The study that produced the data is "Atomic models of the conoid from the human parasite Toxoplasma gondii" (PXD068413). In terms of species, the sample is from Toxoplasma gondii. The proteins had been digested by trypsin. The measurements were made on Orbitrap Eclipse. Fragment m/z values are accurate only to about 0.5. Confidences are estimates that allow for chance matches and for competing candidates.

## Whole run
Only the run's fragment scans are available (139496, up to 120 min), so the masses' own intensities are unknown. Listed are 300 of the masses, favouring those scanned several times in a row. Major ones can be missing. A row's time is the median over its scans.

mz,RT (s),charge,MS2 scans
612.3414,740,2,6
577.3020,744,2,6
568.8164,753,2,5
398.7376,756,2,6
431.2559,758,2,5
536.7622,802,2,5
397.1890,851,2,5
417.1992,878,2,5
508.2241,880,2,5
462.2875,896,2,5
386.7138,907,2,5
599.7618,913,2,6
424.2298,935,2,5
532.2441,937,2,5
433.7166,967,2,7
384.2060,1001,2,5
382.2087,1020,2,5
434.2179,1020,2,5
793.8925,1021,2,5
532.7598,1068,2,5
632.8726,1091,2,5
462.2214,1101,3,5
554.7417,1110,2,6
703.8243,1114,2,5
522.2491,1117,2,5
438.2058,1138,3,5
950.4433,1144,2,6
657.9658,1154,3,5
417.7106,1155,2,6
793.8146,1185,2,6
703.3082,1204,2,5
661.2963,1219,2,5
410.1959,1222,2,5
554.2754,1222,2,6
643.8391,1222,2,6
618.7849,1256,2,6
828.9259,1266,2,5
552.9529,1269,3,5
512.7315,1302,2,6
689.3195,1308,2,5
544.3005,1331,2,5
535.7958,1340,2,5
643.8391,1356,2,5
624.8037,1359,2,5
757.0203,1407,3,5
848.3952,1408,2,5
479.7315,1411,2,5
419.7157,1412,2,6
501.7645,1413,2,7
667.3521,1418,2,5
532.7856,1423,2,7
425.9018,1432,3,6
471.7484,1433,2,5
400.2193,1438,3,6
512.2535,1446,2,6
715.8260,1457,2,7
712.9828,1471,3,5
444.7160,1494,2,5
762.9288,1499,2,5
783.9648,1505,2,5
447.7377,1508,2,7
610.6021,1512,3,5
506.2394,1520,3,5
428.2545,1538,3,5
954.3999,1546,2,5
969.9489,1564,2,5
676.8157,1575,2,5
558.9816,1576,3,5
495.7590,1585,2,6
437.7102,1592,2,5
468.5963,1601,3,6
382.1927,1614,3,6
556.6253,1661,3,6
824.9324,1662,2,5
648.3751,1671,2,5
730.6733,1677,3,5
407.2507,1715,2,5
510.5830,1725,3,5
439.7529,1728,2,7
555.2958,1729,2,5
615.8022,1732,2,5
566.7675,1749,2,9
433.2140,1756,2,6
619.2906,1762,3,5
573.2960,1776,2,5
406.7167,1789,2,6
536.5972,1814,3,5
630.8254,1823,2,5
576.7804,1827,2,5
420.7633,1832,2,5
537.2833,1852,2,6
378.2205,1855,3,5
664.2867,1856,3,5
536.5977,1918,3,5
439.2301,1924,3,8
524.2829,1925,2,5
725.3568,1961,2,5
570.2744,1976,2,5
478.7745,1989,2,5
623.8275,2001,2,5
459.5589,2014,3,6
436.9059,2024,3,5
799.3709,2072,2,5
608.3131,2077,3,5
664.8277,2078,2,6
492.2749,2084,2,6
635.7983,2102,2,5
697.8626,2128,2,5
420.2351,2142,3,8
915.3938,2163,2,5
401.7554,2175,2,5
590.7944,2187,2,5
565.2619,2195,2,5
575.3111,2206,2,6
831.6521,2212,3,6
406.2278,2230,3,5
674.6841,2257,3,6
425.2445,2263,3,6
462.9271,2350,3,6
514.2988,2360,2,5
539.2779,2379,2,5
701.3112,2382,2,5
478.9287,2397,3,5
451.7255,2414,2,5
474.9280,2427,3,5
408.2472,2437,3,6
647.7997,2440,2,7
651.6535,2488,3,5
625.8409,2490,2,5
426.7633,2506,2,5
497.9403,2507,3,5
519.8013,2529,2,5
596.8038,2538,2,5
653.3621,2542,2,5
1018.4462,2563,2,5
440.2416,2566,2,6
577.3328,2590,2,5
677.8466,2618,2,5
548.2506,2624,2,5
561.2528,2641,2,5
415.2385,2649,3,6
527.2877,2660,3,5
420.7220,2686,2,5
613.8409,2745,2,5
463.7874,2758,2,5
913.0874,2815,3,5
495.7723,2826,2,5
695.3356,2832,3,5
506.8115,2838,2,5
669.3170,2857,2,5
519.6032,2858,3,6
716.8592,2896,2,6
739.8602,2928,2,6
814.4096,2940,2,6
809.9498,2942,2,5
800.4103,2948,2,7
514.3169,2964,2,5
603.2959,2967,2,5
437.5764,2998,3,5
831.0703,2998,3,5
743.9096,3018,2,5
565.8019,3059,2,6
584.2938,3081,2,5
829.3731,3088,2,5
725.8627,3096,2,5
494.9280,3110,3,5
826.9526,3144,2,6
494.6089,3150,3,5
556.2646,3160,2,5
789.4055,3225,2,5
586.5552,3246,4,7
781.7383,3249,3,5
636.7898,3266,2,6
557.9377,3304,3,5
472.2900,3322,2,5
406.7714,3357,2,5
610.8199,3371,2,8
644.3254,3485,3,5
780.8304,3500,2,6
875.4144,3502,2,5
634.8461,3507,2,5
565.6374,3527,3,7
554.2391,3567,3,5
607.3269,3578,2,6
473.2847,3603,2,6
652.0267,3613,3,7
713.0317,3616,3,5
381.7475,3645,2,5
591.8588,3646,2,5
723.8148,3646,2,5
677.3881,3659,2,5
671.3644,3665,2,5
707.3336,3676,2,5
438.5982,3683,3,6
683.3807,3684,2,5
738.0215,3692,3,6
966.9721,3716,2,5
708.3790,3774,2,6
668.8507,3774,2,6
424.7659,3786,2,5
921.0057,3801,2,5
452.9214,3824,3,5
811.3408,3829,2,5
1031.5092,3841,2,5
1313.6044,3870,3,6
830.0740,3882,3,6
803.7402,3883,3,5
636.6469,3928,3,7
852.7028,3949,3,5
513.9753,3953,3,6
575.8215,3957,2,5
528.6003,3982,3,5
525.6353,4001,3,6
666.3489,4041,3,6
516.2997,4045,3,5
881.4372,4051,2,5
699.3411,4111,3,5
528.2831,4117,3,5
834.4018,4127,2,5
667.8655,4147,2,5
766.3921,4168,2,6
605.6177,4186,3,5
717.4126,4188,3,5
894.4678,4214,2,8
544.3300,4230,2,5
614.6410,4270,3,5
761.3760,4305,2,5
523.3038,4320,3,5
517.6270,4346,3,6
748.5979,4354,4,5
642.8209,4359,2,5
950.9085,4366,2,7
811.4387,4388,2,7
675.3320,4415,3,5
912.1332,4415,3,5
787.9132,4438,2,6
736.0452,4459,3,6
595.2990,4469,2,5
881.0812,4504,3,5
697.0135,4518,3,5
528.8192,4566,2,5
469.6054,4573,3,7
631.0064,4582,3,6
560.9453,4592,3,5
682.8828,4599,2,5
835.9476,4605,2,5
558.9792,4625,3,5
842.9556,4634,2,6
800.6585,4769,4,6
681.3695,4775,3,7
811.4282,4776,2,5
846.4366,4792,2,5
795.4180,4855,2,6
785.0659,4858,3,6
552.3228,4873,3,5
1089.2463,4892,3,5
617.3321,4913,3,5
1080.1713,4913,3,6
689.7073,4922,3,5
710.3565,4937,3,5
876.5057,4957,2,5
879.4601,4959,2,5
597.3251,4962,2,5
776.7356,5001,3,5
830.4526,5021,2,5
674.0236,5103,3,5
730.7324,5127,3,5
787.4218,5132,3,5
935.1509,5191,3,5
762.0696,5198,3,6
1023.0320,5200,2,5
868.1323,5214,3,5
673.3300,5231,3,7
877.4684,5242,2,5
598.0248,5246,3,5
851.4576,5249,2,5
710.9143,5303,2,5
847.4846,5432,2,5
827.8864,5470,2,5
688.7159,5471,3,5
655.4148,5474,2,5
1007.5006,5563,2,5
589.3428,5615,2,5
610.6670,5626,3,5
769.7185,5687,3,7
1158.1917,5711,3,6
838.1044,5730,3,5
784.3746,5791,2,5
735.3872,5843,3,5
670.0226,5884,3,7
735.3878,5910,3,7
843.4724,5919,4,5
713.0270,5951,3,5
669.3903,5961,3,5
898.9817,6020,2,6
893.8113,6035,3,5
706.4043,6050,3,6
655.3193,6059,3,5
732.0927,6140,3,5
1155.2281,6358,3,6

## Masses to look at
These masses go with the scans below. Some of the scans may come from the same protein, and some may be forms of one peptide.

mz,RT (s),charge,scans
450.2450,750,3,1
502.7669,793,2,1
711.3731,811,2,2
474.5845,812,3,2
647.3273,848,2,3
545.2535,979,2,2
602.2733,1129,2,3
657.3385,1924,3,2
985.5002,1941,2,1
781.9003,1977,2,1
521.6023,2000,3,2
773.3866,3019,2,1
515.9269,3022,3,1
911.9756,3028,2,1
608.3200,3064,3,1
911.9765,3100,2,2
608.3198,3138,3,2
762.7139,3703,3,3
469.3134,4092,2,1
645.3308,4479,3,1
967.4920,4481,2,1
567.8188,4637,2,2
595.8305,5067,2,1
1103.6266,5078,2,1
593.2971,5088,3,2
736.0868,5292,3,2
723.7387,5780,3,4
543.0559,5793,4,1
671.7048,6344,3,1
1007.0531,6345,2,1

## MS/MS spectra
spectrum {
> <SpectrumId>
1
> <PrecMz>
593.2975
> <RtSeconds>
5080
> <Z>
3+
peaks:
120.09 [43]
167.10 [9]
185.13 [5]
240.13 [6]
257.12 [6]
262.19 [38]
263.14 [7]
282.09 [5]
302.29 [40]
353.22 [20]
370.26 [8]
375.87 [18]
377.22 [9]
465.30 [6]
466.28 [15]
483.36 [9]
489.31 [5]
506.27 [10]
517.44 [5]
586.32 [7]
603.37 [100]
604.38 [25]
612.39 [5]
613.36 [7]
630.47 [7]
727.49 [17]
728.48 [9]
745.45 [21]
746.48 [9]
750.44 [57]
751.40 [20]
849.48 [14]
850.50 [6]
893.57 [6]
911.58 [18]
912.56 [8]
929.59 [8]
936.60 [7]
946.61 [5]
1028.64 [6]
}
Leading candidate: QQLLFDPSVFPEDSR - high
Assignments:
262.19 y(2)
377.22 y(3)
506.27 y(4)
603.37 y(5)
302.29 y(5)^2+
750.44 y(6)
375.87 y(6)^2+
849.48 y(7)
936.60 y(8)
517.44 y(9)^2+
257.12 b(2)
370.26 b(3)
483.36 b(4)
630.47 b(5)
745.45 b(6)
929.59 b(8)
1028.64 b(9)
489.31 y(4)-NH3
586.32 y(5)-NH3
240.13 b(2)-NH3
353.22 b(3)-NH3
466.28 b(4)-NH3
612.39 b(5)-H2O
613.36 b(5)-NH3
727.49 b(6)-H2O
911.58 b(8)-H2O
120.09 imm(F)
604.38 y(5) iso1
728.48 b(6)-H2O iso1
746.48 b(6) iso1
751.40 y(6) iso1
850.50 y(7) iso1
912.56 b(8)-H2O iso1

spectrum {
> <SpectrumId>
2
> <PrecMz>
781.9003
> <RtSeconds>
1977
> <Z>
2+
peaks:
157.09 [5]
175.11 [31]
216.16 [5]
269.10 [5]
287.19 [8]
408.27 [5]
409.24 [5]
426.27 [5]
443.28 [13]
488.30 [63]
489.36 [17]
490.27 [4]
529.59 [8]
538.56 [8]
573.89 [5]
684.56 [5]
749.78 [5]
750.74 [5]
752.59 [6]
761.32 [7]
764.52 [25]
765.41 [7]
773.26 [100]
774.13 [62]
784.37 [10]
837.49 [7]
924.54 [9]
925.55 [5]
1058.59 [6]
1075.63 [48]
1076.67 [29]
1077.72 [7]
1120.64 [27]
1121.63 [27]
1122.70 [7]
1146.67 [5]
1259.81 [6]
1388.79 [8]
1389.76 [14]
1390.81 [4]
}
Leading candidate: QSARPVSYADALER - high
Assignments:
175.11 y(1)
488.30 y(4)
837.49 y(7)
924.54 y(8)
1120.64 y(10)
216.16 b(2)
287.19 b(3)
443.28 b(4)
1075.63 b(10)
538.56 b(10)^2+
1146.67 b(11)
573.89 b(11)^2+
1388.79 b(13)
157.09 y(1)-H2O
269.10 b(3)-H2O
426.27 b(4)-NH3
1058.59 b(10)-NH3
773.26 p-H2O^2+
489.36 y(4) iso1
925.55 y(8) iso1
1076.67 b(10) iso1

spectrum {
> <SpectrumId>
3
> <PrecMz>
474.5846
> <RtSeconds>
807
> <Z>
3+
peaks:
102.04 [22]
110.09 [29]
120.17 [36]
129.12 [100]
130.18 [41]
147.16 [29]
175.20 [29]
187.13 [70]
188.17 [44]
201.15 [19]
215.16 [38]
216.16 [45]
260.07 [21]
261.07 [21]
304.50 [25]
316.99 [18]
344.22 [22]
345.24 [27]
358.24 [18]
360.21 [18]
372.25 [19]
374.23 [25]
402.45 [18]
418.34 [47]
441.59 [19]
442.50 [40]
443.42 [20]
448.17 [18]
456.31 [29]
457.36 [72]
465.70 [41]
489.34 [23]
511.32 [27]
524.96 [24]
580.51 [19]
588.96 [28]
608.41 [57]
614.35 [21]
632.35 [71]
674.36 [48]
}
Leading candidate: KVEDAAEAPHGAVK - high
Assignments:
147.16 y(1)
374.23 y(4)
511.32 y(5)
608.41 y(6)
614.35 b(6)
372.25 b(7)^2+
456.31 b(9)^2+
129.12 y(1)-H2O
588.96 b(12)^2+ or y(12)-H2O^2+
110.09 imm(H)

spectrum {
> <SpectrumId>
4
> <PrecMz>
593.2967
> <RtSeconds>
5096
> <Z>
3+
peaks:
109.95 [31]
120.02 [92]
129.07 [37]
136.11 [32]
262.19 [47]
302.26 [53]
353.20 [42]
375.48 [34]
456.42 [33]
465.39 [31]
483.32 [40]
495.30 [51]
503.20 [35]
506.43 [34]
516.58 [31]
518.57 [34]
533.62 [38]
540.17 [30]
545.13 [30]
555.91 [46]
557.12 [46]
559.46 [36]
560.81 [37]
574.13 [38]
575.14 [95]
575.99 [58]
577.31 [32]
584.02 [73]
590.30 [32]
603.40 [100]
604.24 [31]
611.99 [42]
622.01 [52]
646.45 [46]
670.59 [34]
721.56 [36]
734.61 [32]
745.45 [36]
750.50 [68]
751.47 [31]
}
The same precursor as scan 1 and at about the same time. Recurring here: that scan's b(4), b(6), y(2), y(5) and y(6).
Leading candidate: QQLLFDPSVFPEDSR - high
Assignments:
262.19 y(2)
603.40 y(5)
750.50 y(6)
575.14 y(10)^2+
483.32 b(4)
745.45 b(6)
465.39 b(8)^2+
120.02 imm(F)
604.24 y(5) iso1
751.47 y(6) iso1

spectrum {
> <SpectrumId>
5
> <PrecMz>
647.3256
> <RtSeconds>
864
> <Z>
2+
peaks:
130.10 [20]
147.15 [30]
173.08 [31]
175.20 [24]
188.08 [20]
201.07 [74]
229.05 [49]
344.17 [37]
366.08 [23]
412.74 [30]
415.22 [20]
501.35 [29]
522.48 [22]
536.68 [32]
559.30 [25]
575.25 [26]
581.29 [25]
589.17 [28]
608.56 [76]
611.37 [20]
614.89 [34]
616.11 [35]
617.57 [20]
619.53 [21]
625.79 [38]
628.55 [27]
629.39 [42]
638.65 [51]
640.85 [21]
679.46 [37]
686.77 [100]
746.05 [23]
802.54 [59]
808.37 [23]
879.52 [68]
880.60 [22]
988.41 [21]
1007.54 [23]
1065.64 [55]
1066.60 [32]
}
Leading candidate: VEDAAEAPHGAVK - high
Assignments:
147.15 y(1)
608.56 y(6)
679.46 y(7)
808.37 y(8)
879.52 y(9)
1065.64 y(11)
229.05 b(2)
344.17 b(3)
415.22 b(4)
130.10 y(1)-NH3
201.07 a(2)
638.65 p-H2O^2+
880.60 y(9) iso1
1066.60 y(11) iso1

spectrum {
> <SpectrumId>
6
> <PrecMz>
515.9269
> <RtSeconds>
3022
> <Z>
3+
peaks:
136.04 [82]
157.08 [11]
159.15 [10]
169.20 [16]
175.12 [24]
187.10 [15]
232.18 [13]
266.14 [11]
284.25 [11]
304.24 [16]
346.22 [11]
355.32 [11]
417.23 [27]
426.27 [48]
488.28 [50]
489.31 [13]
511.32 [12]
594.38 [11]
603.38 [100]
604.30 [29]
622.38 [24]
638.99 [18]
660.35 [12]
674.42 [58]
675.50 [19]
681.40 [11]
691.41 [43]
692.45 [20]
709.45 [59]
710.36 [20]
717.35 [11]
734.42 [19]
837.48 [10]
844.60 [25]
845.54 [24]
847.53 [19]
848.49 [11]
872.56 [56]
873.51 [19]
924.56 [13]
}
Compared with scan 2, the neutral mass is about 17.03 Da lighter. Recurring here: that scan's y(1), y(4), y(7) and y(8). Moved by the same mass: that scan's b(4) to 426.27.
Leading candidate: (-17.03)-QSARPVSYADALER - high
Assignments:
175.12 y(1)
304.24 y(2)
417.23 y(3)
488.28 y(4)
603.38 y(5)
674.42 y(6)
837.48 y(7)
924.56 y(8)
638.99 y(11)^2+
426.27 b(4)
622.38 b(6)
709.45 b(7)
355.32 b(7)^2+
872.56 b(8)
157.08 y(1)-H2O
691.41 b(7)-H2O
346.22 b(7)-H2O^2+
594.38 a(6)
136.04 imm(Y)
489.31 y(4) iso1
604.30 y(5) iso1
675.50 y(6) iso1
692.45 b(7)-H2O iso1
710.36 b(7) iso1
873.51 b(8) iso1

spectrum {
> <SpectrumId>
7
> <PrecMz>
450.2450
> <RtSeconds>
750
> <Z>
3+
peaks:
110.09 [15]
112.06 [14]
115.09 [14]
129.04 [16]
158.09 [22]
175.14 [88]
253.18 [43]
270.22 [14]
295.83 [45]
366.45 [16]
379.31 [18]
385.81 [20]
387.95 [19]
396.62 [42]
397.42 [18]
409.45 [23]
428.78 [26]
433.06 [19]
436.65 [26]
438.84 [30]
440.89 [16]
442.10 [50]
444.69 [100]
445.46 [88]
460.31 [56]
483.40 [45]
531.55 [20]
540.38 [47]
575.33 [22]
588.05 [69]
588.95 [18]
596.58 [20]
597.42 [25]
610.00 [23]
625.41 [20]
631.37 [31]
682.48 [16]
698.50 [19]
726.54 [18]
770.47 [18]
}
Leading candidate: LRNPHRDGLDR - high
Assignments:
175.14 y(1)
460.31 y(4)
575.33 y(5)
366.45 y(6)^2+
483.40 y(8)^2+
540.38 y(9)^2+
270.22 b(2)
387.95 b(6)^2+
588.05 b(10)^2+
158.09 y(1)-NH3
110.09 imm(H)

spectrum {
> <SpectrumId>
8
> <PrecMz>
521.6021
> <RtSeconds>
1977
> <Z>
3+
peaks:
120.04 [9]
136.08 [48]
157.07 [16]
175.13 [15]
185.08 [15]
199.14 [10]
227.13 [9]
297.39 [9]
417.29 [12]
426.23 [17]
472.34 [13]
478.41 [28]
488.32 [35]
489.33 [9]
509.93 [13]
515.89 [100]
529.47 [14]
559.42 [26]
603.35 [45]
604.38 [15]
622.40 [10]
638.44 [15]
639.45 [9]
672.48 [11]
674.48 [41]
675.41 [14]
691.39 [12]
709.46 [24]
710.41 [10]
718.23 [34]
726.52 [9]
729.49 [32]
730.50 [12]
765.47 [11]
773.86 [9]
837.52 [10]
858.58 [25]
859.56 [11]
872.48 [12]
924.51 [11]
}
Same neutral mass as scan 2, at another charge and at about the same time. Shared peaks include that scan's y(1), y(4), y(7) and y(8).
Leading candidate: QSARPVSYADALER - high
Assignments:
175.13 y(1)
417.29 y(3)
488.32 y(4)
603.35 y(5)
837.52 y(7)
924.51 y(8)
718.23 y(13)^2+
726.52 b(7)
199.14 b(2)-NH3
622.40 b(6)-NH3
872.48 b(8)-NH3
529.47 b(10)-H2O^2+
426.23 b(4)-NH3 or y(11)^3+
674.48 y(6) or y(12)^2+
515.89 p-H2O^3+
136.08 imm(Y)
489.33 y(4) iso1
604.38 y(5) iso1

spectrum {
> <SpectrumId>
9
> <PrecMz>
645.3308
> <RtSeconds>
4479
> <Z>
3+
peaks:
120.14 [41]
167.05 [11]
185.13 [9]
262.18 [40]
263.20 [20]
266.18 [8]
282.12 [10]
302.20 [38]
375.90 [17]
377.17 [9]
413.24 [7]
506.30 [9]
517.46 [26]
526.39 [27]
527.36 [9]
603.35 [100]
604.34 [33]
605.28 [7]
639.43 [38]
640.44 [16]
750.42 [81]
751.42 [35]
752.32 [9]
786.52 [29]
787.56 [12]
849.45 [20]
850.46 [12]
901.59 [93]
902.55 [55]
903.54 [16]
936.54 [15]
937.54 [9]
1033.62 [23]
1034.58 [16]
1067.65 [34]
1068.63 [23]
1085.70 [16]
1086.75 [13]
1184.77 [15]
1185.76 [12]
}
Relative to scan 1, this peptide measures about 156.10 Da heavier. The peaks in common include scan 1's y(4), y(5), y(5)^2+, y(6), y(6)^2+, y(7), y(8) and y(9)^2+. Moved by the same mass: that scan's b(2) to 413.24 (b(3) here), b(3) to 526.39 (b(4) here), b(4) to 639.43 (b(5) here), b(5) to 786.52 (b(6) here), b(6) to 901.59 (b(7) here).
Leading candidate: RQQLLFDPSVFPEDSR - high
Assignments:
262.18 y(2)
377.17 y(3)
506.30 y(4)
603.35 y(5)
302.20 y(5)^2+
750.42 y(6)
375.90 y(6)^2+
849.45 y(7)
936.54 y(8)
1033.62 y(9)
517.46 y(9)^2+
413.24 b(3)
526.39 b(4)
639.43 b(5)
786.52 b(6)
901.59 b(7)
1085.70 b(9)
1184.77 b(10)
1067.65 b(9)-H2O
120.14 imm(F)
527.36 b(4) iso1
604.34 y(5) iso1
640.44 b(5) iso1
751.42 y(6) iso1
787.56 b(6) iso1
850.46 y(7) iso1
902.55 b(7) iso1
937.54 y(8) iso1
1034.58 y(9) iso1
1068.63 b(9)-H2O iso1
1086.75 b(9) iso1
1185.76 b(10) iso1

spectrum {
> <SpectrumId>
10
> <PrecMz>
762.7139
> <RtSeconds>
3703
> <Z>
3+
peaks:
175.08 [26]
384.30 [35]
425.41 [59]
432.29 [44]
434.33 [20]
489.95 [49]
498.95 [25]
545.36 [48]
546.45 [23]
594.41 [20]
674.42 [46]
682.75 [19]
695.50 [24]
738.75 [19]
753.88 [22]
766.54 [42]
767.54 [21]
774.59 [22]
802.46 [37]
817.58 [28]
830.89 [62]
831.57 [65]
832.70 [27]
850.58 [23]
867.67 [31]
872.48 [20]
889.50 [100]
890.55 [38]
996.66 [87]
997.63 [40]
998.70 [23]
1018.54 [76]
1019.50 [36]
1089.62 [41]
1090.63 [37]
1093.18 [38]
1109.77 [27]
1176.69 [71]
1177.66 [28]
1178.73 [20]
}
Leading candidate: no peptide assigned

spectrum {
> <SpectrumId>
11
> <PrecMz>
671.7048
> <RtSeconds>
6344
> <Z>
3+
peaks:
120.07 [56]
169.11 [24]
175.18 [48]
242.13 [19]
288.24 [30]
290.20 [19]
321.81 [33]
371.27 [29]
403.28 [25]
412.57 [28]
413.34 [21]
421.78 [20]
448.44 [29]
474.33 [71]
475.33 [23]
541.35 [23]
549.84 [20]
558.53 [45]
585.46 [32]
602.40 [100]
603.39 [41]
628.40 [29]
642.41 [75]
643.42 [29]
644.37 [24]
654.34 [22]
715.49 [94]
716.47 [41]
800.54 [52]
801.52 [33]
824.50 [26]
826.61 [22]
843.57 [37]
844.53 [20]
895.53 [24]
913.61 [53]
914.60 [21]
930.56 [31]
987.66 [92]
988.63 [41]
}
Leading candidate: LGISQELTALGSQLQALDR - high
Assignments:
175.18 y(1)
290.20 y(2)
403.28 y(3)
474.33 y(4)
602.40 y(5)
715.49 y(6)
843.57 y(7)
930.56 y(8)
987.66 y(9)
371.27 b(4)
628.40 b(6)
913.61 b(9)
824.50 b(8)-H2O
895.53 b(9)-H2O
448.44 b(9)-H2O^2+
475.33 y(4) iso1
603.39 y(5) iso1
716.47 y(6) iso1
844.53 y(7) iso1
914.60 b(9) iso1
988.63 y(9) iso1

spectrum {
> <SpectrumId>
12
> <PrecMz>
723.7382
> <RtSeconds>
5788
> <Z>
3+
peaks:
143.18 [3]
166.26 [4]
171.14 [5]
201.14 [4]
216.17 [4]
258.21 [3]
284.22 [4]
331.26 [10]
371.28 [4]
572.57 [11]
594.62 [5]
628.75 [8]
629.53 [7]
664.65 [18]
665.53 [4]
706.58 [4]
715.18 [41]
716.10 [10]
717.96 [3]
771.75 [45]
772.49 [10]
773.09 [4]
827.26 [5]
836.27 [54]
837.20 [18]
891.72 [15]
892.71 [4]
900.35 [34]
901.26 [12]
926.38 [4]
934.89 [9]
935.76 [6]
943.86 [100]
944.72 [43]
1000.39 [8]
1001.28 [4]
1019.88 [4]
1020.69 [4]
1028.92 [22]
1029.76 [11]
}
Leading candidate: LGISQELTALGSQLQALDRR - high
Assignments:
331.26 y(2)
166.26 y(2)^2+
572.57 y(10)^2+
664.65 y(12)^2+
715.18 y(13)^2+
771.75 y(14)^2+
836.27 y(15)^2+
900.35 y(16)^2+
943.86 y(17)^2+
1000.39 y(18)^2+
1028.92 y(19)^2+
171.14 b(2)
284.22 b(3)
371.28 b(4)
143.18 a(2)
934.89 y(17)-H2O^2+ or y(17)-NH3^2+
717.96 p-H2O^3+

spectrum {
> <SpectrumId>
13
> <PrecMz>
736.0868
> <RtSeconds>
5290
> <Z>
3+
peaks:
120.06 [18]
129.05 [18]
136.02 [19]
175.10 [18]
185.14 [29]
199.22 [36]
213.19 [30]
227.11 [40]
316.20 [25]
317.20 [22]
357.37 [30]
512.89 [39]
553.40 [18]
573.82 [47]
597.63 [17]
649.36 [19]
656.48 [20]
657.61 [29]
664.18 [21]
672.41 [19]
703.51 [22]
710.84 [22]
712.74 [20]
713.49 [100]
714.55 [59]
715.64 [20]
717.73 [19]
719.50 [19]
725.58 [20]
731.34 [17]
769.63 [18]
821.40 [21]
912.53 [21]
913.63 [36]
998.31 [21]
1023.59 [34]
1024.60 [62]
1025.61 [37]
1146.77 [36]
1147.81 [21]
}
Leading candidate: VLGDLSKPVDLGVSLPAELQR - fairly high
Assignments:
175.10 y(1)
913.63 y(8)
649.36 y(12)^2+
703.51 y(20)^3+
213.19 b(2)
1024.60 b(10)
512.89 b(10)^2+
185.14 a(2)
357.37 b(7)^2+ or y(6)^2+
713.49 y(6) or b(7)
1025.61 b(10) iso1

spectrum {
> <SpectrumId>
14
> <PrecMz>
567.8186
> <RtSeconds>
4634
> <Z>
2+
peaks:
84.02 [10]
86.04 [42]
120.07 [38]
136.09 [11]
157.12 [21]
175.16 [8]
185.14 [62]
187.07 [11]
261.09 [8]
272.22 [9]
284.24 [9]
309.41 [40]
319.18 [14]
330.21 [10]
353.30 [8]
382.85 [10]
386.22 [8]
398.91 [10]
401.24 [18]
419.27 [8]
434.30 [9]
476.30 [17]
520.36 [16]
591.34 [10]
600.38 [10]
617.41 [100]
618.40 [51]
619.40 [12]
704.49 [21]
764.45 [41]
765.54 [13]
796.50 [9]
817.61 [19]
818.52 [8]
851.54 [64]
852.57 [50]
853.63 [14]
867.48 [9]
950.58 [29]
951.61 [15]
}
Leading candidate: LAVSFPPFTR - high
Assignments:
175.16 y(1)
520.36 y(4)
617.41 y(5)
309.41 y(5)^2+
764.45 y(6)
382.85 y(6)^2+
851.54 y(7)
950.58 y(8)
185.14 b(2)
284.24 b(3)
600.38 y(5)-NH3
353.30 b(4)-H2O
157.12 y(1)-H2O or a(2)
120.07 imm(F)
618.40 y(5) iso1
765.54 y(6) iso1
951.61 y(8) iso1

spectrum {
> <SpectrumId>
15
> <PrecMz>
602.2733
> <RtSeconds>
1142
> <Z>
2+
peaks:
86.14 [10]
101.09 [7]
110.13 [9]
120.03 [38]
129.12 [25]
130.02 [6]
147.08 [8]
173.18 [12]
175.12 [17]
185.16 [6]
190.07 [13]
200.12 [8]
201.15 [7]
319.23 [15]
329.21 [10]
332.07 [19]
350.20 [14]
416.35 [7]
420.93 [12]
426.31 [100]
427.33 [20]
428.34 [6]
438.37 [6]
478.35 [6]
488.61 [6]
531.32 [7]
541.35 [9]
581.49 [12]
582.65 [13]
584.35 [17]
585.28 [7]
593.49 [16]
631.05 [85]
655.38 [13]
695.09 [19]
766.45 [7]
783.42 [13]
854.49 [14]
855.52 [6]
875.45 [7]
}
Leading candidate: DSFAQNDPPGR - high
Assignments:
329.21 y(3)
426.31 y(4)
541.35 y(5)
655.38 y(6)
783.42 y(7)
854.49 y(8)
350.20 b(3)
875.45 b(8)
319.23 y(6)-H2O^2+
766.45 y(7)-NH3
185.16 b(2)-H2O
531.32 b(5)-H2O
175.12 a(2) or y(1)
593.49 p-H2O^2+
120.03 imm(F)
427.33 y(4) iso1
855.52 y(8) iso1

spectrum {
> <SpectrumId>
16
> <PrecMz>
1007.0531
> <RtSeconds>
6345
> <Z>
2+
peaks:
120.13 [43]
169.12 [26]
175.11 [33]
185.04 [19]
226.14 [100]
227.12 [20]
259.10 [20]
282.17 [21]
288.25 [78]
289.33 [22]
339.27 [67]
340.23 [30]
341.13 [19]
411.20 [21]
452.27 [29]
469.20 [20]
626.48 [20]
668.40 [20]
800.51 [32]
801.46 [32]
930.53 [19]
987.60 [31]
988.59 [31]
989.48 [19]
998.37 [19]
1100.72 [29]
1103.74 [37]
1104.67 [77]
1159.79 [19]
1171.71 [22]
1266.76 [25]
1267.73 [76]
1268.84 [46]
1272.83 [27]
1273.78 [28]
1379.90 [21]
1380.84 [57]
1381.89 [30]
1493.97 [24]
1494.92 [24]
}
Same neutral mass as scan 11, in a different charge state and at about the same time. Shared peaks include scan 11's y(1), y(8) and y(9).
Leading candidate: LGISQELTALGSQLQALDR - fairly high
Assignments:
175.11 y(1)
930.53 y(8)
987.60 y(9)
1100.72 y(10)
1171.71 y(11)
1272.83 y(12)
998.37 p-H2O^2+

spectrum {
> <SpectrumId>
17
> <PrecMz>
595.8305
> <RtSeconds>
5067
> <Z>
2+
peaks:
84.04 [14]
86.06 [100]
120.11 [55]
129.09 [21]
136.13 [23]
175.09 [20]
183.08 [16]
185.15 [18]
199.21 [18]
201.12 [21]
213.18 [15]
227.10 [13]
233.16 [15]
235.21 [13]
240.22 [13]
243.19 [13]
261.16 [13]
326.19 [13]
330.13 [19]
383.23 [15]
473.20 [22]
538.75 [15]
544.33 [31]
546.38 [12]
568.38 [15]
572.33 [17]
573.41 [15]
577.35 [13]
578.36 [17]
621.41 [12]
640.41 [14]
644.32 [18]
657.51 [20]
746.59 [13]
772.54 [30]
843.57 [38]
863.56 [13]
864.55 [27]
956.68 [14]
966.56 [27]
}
Leading candidate: FSLADLAGQIR - high
Assignments:
175.09 y(1)
473.20 y(4)
544.33 y(5)
657.51 y(6)
772.54 y(7)
843.57 y(8)
956.68 y(9)
235.21 b(2)
640.41 y(6)-NH3
330.13 b(3)-H2O
86.06 imm(L/I)

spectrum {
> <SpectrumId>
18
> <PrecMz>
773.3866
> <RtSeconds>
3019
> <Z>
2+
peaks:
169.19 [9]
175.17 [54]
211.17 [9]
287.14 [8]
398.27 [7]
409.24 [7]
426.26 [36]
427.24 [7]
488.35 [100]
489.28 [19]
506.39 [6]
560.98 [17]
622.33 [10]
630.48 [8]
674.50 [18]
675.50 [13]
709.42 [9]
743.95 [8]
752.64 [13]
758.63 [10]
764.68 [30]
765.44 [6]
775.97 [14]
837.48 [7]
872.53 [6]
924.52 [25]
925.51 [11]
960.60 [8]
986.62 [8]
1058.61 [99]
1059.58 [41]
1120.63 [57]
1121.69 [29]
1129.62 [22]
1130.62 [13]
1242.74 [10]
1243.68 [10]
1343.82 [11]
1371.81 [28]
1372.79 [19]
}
Same neutral mass as scan 6, at another charge and at about the same time. The peaks in common include that scan's b(6), b(7), b(8), y(1), y(4), y(6), y(7) and y(8).
Leading candidate: (-17.03)-QSARPVSYADALER - high
Assignments:
175.17 y(1)
488.35 y(4)
674.50 y(6)
837.48 y(7)
924.52 y(8)
1120.63 y(10)
560.98 y(10)^2+
426.26 b(4)
622.33 b(6)
709.42 b(7)
872.53 b(8)
1058.61 b(10)
1129.62 b(11)
1242.74 b(12)
1371.81 b(13)
287.14 y(2)-NH3
409.24 b(4)-NH3
506.39 b(5)-NH3
398.27 a(4)
764.68 p-H2O^2+
427.24 b(4) iso1
489.28 y(4) iso1
1059.58 b(10) iso1
1121.69 y(10) iso1
1130.62 b(11) iso1
1243.68 b(12) iso1
1372.79 b(13) iso1

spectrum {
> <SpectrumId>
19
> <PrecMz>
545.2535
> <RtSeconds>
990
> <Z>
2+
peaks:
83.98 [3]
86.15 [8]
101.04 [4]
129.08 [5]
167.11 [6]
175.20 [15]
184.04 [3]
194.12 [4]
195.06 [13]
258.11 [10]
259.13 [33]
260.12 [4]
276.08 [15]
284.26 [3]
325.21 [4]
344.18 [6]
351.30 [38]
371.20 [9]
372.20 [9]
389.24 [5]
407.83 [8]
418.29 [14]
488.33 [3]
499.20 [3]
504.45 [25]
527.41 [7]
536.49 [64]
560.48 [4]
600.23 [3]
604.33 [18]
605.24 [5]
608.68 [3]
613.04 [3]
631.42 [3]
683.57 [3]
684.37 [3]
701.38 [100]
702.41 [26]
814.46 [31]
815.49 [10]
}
Leading candidate: QM(+15.99)LPGEGADR - fairly high
Assignments:
175.20 y(1)
418.29 y(4)
604.33 y(6)
701.38 y(7)
351.30 y(7)^2+
814.46 y(8)
407.83 y(8)^2+
276.08 b(2)
389.24 b(3)
344.18 y(3)-NH3
684.37 y(7)-NH3
258.11 b(2)-H2O
259.13 b(2)-NH3
371.20 b(3)-H2O
101.04 a(1)
536.49 p-H2O^2+
86.15 imm(L/I)
605.24 y(6) iso1
702.41 y(7) iso1
815.49 y(8) iso1

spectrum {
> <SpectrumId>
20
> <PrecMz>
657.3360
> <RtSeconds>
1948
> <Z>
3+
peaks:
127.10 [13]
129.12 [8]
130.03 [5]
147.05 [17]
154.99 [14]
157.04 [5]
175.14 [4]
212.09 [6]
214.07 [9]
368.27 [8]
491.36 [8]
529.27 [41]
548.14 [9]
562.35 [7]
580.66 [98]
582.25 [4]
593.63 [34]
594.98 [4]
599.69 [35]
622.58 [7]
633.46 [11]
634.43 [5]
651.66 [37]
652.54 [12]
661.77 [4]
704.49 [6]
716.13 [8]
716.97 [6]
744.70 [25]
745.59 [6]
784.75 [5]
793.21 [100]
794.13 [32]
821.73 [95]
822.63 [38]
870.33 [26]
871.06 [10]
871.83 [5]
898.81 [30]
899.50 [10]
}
Leading candidate: SSGPGPGELRAEQAAAGSTVK - high
Assignments:
491.36 y(5)
562.35 y(6)
633.46 y(7)
704.49 y(8)
594.98 y(12)^2+
716.13 y(14)^2+
744.70 y(15)^2+
793.21 y(16)^2+
529.27 y(16)^3+
821.73 y(17)^2+
548.14 y(17)^3+
870.33 y(18)^2+
580.66 y(18)^3+
898.81 y(19)^2+
599.69 y(19)^3+
175.14 b(2)
129.12 y(1)-H2O
157.04 b(2)-H2O
214.07 b(3)-H2O
368.27 b(5)-H2O
147.05 y(1) or a(2)
634.43 y(7) iso1

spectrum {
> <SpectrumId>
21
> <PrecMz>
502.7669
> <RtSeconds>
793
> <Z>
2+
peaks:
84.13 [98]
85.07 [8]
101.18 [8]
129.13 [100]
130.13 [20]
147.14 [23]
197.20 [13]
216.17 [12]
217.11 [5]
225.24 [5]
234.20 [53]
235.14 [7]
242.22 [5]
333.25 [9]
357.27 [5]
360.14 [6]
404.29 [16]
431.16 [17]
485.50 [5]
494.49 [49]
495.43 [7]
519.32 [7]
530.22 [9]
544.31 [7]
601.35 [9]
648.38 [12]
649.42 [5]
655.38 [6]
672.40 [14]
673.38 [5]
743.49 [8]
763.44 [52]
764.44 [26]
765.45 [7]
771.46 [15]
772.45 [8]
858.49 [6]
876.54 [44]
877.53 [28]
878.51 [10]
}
Leading candidate: KLDEDAVSK - high
Assignments:
147.14 y(1)
234.20 y(2)
333.25 y(3)
404.29 y(4)
519.32 y(5)
648.38 y(6)
763.44 y(7)
876.54 y(8)
242.22 b(2)
357.27 b(3)
601.35 b(5)
672.40 b(6)
771.46 b(7)
129.13 y(1)-H2O
216.17 y(2)-H2O
225.24 b(2)-NH3
655.38 b(6)-NH3
101.18 a(1)
743.49 a(7)
649.42 y(6) iso1
673.38 b(6) iso1
764.44 y(7) iso1
772.45 b(7) iso1
877.53 y(8) iso1

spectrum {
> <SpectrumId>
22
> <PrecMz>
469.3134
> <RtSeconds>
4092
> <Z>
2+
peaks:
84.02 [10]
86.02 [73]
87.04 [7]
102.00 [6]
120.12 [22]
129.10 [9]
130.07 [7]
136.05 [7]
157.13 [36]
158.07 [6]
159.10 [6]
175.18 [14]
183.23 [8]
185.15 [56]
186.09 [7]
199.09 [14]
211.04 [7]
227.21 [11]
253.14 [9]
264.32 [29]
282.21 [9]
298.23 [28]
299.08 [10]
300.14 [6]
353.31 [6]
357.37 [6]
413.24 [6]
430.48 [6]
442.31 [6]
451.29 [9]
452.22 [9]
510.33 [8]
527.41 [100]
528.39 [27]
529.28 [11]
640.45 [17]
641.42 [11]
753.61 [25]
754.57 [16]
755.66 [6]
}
Leading candidate: ALLLPLAAR - high
Assignments:
175.18 y(1)
527.41 y(5)
264.32 y(5)^2+
640.45 y(6)
753.61 y(7)
185.15 b(2)
298.23 b(3)
413.24 y(4)-NH3
510.33 y(5)-NH3
157.13 a(2)
86.02 imm(L/I)
528.39 y(5) iso1
754.57 y(7) iso1

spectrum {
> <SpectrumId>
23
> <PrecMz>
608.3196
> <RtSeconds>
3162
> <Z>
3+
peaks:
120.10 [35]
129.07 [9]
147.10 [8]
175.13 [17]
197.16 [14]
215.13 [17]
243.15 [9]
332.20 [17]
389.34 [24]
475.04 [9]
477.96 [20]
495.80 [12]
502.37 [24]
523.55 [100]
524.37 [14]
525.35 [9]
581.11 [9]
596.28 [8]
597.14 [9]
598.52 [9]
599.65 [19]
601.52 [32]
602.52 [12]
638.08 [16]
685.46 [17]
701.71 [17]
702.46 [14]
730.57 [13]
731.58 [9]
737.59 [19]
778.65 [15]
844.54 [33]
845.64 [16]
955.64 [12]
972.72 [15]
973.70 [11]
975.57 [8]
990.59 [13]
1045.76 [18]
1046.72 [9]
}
Leading candidate: DSFAQNDPPGRLPPALK - high
Assignments:
147.10 y(1)
475.04 y(9)^2+
1045.76 y(10)
523.55 y(10)^2+
581.11 y(11)^2+
638.08 y(12)^2+
737.59 y(14)^2+
778.65 b(7)
972.72 b(9)
477.96 b(9)-H2O^2+
175.13 a(2)
120.10 imm(F)
973.70 b(9) iso1
1046.72 y(10) iso1

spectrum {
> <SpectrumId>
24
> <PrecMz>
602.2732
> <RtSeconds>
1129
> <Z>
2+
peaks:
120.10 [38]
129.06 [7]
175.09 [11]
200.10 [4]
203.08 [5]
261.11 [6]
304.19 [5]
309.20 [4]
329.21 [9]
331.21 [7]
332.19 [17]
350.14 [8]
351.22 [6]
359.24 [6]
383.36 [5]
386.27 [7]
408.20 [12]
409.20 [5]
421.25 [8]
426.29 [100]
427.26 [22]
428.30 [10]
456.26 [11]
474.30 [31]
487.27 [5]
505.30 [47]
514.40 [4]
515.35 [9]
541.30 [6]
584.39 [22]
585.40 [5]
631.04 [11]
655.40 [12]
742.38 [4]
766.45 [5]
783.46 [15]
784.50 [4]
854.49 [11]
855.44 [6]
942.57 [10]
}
Same precursor as scan 15 and at about the same time. The peaks in common include that scan's b(3), y(3), y(4), y(5), y(6), y(7) and y(8).
Leading candidate: DSFAQNDPPGR - high
Assignments:
329.21 y(3)
426.29 y(4)
541.30 y(5)
655.40 y(6)
783.46 y(7)
854.49 y(8)
203.08 b(2)
350.14 b(3)
421.25 b(4)
408.20 y(4)-H2O
766.45 y(7)-NH3
383.36 y(7)-H2O^2+
332.19 b(3)-H2O
175.09 a(2) or y(1)
120.10 imm(F)
427.26 y(4) iso1
784.50 y(7) iso1
855.44 y(8) iso1

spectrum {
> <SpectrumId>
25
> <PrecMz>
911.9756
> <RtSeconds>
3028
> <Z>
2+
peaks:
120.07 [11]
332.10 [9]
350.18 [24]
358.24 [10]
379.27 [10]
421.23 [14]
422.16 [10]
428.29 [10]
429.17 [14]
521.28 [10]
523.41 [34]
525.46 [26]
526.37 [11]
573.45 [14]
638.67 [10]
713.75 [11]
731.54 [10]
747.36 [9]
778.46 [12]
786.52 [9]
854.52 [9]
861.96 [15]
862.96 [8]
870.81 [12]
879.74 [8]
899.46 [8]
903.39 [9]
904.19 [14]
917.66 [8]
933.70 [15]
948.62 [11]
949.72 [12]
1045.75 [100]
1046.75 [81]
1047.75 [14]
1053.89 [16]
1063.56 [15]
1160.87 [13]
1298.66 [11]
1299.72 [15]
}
The same neutral mass as scan 23, in a different charge state, but 2 min earlier. Recurring here: that scan's b(7), y(10) and y(10)^2+.
Leading candidate: DSFAQNDPPGRLPPALK - high
Assignments:
428.29 y(4)
525.46 y(5)
948.62 y(9)
1045.75 y(10)
523.41 y(10)^2+
1160.87 y(11)
854.52 y(16)^2+
350.18 b(3)
421.23 b(4)
778.46 b(7)
1298.66 b(12)
332.10 b(3)-H2O
521.28 a(5)
120.07 imm(F)
526.37 y(5) iso1
1046.75 y(10) iso1

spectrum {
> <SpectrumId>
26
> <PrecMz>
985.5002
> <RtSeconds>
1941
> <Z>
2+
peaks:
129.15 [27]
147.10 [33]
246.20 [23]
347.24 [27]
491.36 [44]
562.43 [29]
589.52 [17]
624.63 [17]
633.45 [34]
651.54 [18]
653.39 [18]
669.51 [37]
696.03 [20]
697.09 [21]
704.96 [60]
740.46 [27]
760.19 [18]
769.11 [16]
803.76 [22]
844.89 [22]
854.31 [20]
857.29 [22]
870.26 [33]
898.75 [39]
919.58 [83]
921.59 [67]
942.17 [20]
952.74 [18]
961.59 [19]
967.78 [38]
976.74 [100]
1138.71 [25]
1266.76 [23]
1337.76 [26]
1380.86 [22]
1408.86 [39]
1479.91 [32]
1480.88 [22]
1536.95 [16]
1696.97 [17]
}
Same neutral mass as scan 20, in a different charge state and at about the same time. Shared peaks include that scan's y(5), y(6), y(7), y(18)^2+ and y(19)^2+.
Leading candidate: SSGPGPGELRAEQAAAGSTVK - high
Assignments:
246.20 y(2)
347.24 y(3)
491.36 y(5)
562.43 y(6)
633.45 y(7)
961.59 y(10)
870.26 y(18)^2+
898.75 y(19)^2+
942.17 y(20)^2+
669.51 b(8)
1138.71 b(12)
1266.76 b(13)
1337.76 b(14)
1408.86 b(15)
704.96 b(15)^2+
1479.91 b(16)
740.46 b(16)^2+
1536.95 b(17)
769.11 b(17)^2+
129.15 y(1)-H2O
921.59 b(10)-NH3
1380.86 a(15)
1696.97 a(19)
147.10 y(1) or a(2)
651.54 y(13)^2+ or b(8)-H2O
976.74 p-H2O^2+
1480.88 b(16) iso1

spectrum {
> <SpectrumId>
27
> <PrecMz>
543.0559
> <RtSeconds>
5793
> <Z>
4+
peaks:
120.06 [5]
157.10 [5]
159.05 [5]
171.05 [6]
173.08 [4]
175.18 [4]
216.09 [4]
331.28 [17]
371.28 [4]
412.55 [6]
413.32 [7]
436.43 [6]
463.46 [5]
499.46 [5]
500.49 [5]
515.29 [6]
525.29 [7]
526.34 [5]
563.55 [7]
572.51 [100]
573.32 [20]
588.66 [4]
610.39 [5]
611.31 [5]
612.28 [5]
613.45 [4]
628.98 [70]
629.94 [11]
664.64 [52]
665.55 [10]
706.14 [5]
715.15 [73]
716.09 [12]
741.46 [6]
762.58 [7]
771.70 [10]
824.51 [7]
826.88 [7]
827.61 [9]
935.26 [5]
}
The same neutral mass as scan 12, at another charge and at about the same time. Recurring here: that scan's b(2), b(4), y(2), y(10)^2+, y(12)^2+, y(13)^2+ and y(14)^2+.
Leading candidate: LGISQELTALGSQLQALDRR - high
Assignments:
175.18 y(1)
331.28 y(2)
436.43 y(7)^2+
500.49 y(8)^2+
572.51 y(10)^2+
628.98 y(11)^2+
664.64 y(12)^2+
715.15 y(13)^2+
771.70 y(14)^2+
171.05 b(2)
371.28 b(4)
499.46 b(5)
612.28 y(5)-H2O
610.39 b(6)-H2O
824.51 b(8)-H2O

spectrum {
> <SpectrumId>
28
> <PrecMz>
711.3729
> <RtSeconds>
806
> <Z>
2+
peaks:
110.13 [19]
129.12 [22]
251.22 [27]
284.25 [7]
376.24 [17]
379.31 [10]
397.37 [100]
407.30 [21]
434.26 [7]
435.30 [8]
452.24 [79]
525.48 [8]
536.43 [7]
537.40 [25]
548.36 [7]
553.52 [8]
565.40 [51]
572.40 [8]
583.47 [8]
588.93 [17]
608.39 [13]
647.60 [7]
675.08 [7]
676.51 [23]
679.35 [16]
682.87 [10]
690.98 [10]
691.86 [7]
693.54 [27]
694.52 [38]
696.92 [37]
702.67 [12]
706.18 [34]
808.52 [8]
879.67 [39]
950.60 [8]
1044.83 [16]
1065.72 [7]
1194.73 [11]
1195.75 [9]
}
Compared with scan 5, the neutral mass is about 128.09 Da heavier. The peaks in common include that scan's y(6), y(7), y(8), y(9) and y(11).
Leading candidate: KVEDAAEAPHGAVK - high
Assignments:
608.39 y(6)
679.35 y(7)
808.52 y(8)
879.67 y(9)
950.60 y(10)
1065.72 y(11)
1194.73 y(12)
647.60 y(13)^2+
553.52 b(11)^2+
129.12 y(1)-H2O
525.48 b(5)-H2O
588.93 b(12)^2+ or y(12)-H2O^2+
702.67 p-H2O^2+
110.13 imm(H)
1195.75 y(12) iso1

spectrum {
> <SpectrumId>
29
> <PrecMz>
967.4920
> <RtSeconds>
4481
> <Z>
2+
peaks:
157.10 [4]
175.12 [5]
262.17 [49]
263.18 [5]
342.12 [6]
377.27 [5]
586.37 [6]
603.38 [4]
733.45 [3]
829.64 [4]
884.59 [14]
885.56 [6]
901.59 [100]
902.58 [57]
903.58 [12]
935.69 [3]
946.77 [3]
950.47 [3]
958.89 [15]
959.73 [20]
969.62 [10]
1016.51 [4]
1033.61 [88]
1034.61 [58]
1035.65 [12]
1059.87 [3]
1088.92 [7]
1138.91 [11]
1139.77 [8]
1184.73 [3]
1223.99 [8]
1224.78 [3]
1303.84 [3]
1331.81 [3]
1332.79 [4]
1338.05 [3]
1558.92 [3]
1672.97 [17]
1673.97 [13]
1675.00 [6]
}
The same neutral mass as scan 9, at another charge and at about the same time. The peaks in common include that scan's b(7), b(10), y(2), y(3), y(5) and y(9).
Leading candidate: RQQLLFDPSVFPEDSR - fairly high
Assignments:
175.12 y(1)
262.17 y(2)
377.27 y(3)
603.38 y(5)
1033.61 y(9)
901.59 b(7)
1184.73 b(10)
1331.81 b(11)
1672.97 b(14)
157.10 y(1)-H2O
586.37 y(5)-NH3
733.45 y(6)-NH3
1016.51 y(9)-NH3
884.59 b(7)-NH3
1303.84 a(11)
958.89 p-H2O^2+
885.56 b(7)-NH3 iso1
902.58 b(7) iso1
1034.61 y(9) iso1
1673.97 b(14) iso1

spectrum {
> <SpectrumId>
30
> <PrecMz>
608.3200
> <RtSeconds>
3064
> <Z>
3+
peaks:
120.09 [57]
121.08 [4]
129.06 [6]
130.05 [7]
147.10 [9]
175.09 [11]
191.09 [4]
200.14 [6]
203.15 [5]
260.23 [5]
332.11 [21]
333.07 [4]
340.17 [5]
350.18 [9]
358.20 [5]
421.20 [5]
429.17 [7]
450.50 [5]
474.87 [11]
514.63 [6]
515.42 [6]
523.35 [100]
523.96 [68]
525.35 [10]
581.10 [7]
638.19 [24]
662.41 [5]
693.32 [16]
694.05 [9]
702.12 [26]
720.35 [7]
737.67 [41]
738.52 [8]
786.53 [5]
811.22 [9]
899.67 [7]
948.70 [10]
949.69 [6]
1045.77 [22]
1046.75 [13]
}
The same precursor as scan 23, but 2 min earlier. Recurring here: that scan's y(1), y(9)^2+, y(10), y(10)^2+, y(11)^2+, y(12)^2+ and y(14)^2+.
Leading candidate: DSFAQNDPPGRLPPALK - high
Assignments:
147.10 y(1)
260.23 y(2)
525.35 y(5)
948.70 y(9)
474.87 y(9)^2+
1045.77 y(10)
523.35 y(10)^2+
581.10 y(11)^2+
638.19 y(12)^2+
702.12 y(13)^2+
737.67 y(14)^2+
811.22 y(15)^2+
203.15 b(2)
350.18 b(3)
421.20 b(4)
129.06 y(1)-H2O
130.05 y(1)-NH3
332.11 b(3)-H2O
429.17 b(8)-H2O^2+
175.09 a(2)
693.32 y(13)-H2O^2+ or y(13)-NH3^2+
120.09 imm(F)
949.69 y(9) iso1
1046.75 y(10) iso1

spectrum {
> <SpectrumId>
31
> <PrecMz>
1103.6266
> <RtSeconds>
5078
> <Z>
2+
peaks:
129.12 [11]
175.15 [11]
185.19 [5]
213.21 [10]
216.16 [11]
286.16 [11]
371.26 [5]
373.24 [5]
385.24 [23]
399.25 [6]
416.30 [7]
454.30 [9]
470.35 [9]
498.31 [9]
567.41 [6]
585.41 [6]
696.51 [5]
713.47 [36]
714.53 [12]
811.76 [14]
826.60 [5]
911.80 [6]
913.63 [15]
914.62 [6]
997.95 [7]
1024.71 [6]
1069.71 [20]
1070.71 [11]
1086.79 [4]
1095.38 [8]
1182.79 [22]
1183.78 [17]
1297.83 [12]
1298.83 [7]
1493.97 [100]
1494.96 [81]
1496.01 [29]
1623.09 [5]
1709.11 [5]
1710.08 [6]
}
Same neutral mass as scan 13, in a different charge state, but 4 min earlier. Shared peaks include that scan's b(2), b(10), y(1) and y(8).
Leading candidate: VLGDLSKPVDLGVSLPAELQR - high
Assignments:
175.15 y(1)
416.30 y(3)
826.60 y(7)
913.63 y(8)
1069.71 y(10)
1182.79 y(11)
1297.83 y(12)
811.76 y(15)^2+
1709.11 y(16)
911.80 y(17)^2+
997.95 y(19)^2+
213.21 b(2)
385.24 b(4)
498.31 b(5)
585.41 b(6)
1024.71 b(10)
286.16 y(2)-NH3
399.25 y(3)-NH3
567.41 b(6)-H2O
696.51 b(7)-NH3
185.19 a(2)
470.35 a(5)
713.47 y(6) or b(7)
1493.97 y(14) or b(15)
914.62 y(8) iso1
1070.71 y(10) iso1
1183.78 y(11) iso1
1298.83 y(12) iso1
1710.08 y(16) iso1

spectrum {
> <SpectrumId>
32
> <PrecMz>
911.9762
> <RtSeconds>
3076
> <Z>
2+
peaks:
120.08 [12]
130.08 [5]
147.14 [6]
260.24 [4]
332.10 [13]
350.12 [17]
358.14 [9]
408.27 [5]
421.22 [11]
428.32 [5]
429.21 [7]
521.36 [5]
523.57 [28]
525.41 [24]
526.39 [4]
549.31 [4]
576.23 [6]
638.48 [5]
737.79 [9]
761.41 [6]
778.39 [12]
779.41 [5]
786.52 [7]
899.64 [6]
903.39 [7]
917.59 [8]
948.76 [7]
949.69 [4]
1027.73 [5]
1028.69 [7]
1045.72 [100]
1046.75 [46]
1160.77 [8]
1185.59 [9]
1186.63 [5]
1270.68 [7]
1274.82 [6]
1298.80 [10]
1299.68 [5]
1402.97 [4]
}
Same neutral mass as scan 30, in a different charge state and at about the same time. Recurring here: that scan's b(4), y(1), y(2), y(5), y(9), y(10), y(10)^2+ and y(14)^2+.
Leading candidate: DSFAQNDPPGRLPPALK - high
Assignments:
147.14 y(1)
260.24 y(2)
428.32 y(4)
525.41 y(5)
638.48 y(6)
948.76 y(9)
1045.72 y(10)
523.57 y(10)^2+
1160.77 y(11)
1274.82 y(12)
1402.97 y(13)
737.79 y(14)^2+
350.12 b(3)
421.22 b(4)
549.31 b(5)
778.39 b(7)
1185.59 b(11)
1298.80 b(12)
130.08 y(1)-NH3
1027.73 y(10)-H2O
1028.69 y(10)-NH3
332.10 b(3)-H2O
761.41 b(7)-NH3
521.36 a(5)
1270.68 a(12)
120.08 imm(F)
526.39 y(5) iso1
779.41 b(7) iso1
949.69 y(9) iso1
1046.75 y(10) iso1
1186.63 b(11) iso1
1299.68 b(12) iso1

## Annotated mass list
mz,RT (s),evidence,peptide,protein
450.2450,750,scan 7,LRNPHRDGLDR,Uncharacterized protein (S8GBZ2)
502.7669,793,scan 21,KLDEDAVSK,Uncharacterized protein (S8GBZ2)
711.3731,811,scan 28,KVEDAAEAPHGAVK,Uncharacterized protein (S8GBZ2)
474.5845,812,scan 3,KVEDAAEAPHGAVK,Uncharacterized protein (S8GBZ2)
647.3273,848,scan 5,VEDAAEAPHGAVK,Uncharacterized protein (S8GBZ2)
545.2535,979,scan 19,QM(+15.99)LPGEGADR,Uncharacterized protein (S8GBZ2)
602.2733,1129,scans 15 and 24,DSFAQNDPPGR,Uncharacterized protein (S8GBZ2)
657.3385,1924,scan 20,SSGPGPGELRAEQAAAGSTVK,Uncharacterized protein (S8GBZ2)
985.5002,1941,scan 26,SSGPGPGELRAEQAAAGSTVK,Uncharacterized protein (S8GBZ2)
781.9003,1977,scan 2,QSARPVSYADALER,Uncharacterized protein (S8GBZ2)
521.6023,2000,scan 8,QSARPVSYADALER,Uncharacterized protein (S8GBZ2)
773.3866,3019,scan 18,(-17.03)-QSARPVSYADALER,Uncharacterized protein (S8GBZ2)
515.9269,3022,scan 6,(-17.03)-QSARPVSYADALER,Uncharacterized protein (S8GBZ2)
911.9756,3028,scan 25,DSFAQNDPPGRLPPALK,Uncharacterized protein (S8GBZ2)
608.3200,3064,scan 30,DSFAQNDPPGRLPPALK,Uncharacterized protein (S8GBZ2)
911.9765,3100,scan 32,DSFAQNDPPGRLPPALK,Uncharacterized protein (S8GBZ2)
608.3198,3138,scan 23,DSFAQNDPPGRLPPALK,Uncharacterized protein (S8GBZ2)
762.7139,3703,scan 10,unlabelled,-
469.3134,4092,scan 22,ALLLPLAAR,Uncharacterized protein (S8GFE6)
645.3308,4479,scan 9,RQQLLFDPSVFPEDSR,Uncharacterized protein (S8GBZ2)
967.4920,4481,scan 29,RQQLLFDPSVFPEDSR,Uncharacterized protein (S8GBZ2)
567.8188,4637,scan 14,LAVSFPPFTR,Uncharacterized protein (S8GBZ2)
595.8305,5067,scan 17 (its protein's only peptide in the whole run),FSLADLAGQIR,Uncharacterized protein (S8ESL3) (rests on one peptide)
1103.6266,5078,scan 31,VLGDLSKPVDLGVSLPAELQR,Uncharacterized protein (S8GBZ2)
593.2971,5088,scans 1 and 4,QQLLFDPSVFPEDSR,Uncharacterized protein (S8GBZ2)
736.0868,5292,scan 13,VLGDLSKPVDLGVSLPAELQR,Uncharacterized protein (S8GBZ2)
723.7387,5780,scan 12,LGISQELTALGSQLQALDRR,Uncharacterized protein (S8GBZ2)
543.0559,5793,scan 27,LGISQELTALGSQLQALDRR,Uncharacterized protein (S8GBZ2)
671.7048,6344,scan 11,LGISQELTALGSQLQALDR,Uncharacterized protein (S8GBZ2)
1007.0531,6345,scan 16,LGISQELTALGSQLQALDR,Uncharacterized protein (S8GBZ2)

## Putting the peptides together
- Scans 1, 2, 3, 4, 5, 6, 7, 8, 9, 11, 12, 13, 14, 15, 16, 18, 19, 20, 21, 23, 24, 25, 26, 27, 28, 29, 30, 31 and 32: 15 peptides of Uncharacterized protein (TGME49_258090, S8GBZ2). These scans cover residues 5-14, 37-144, 150-158, 165-178 and 239-259 of its 954 residues.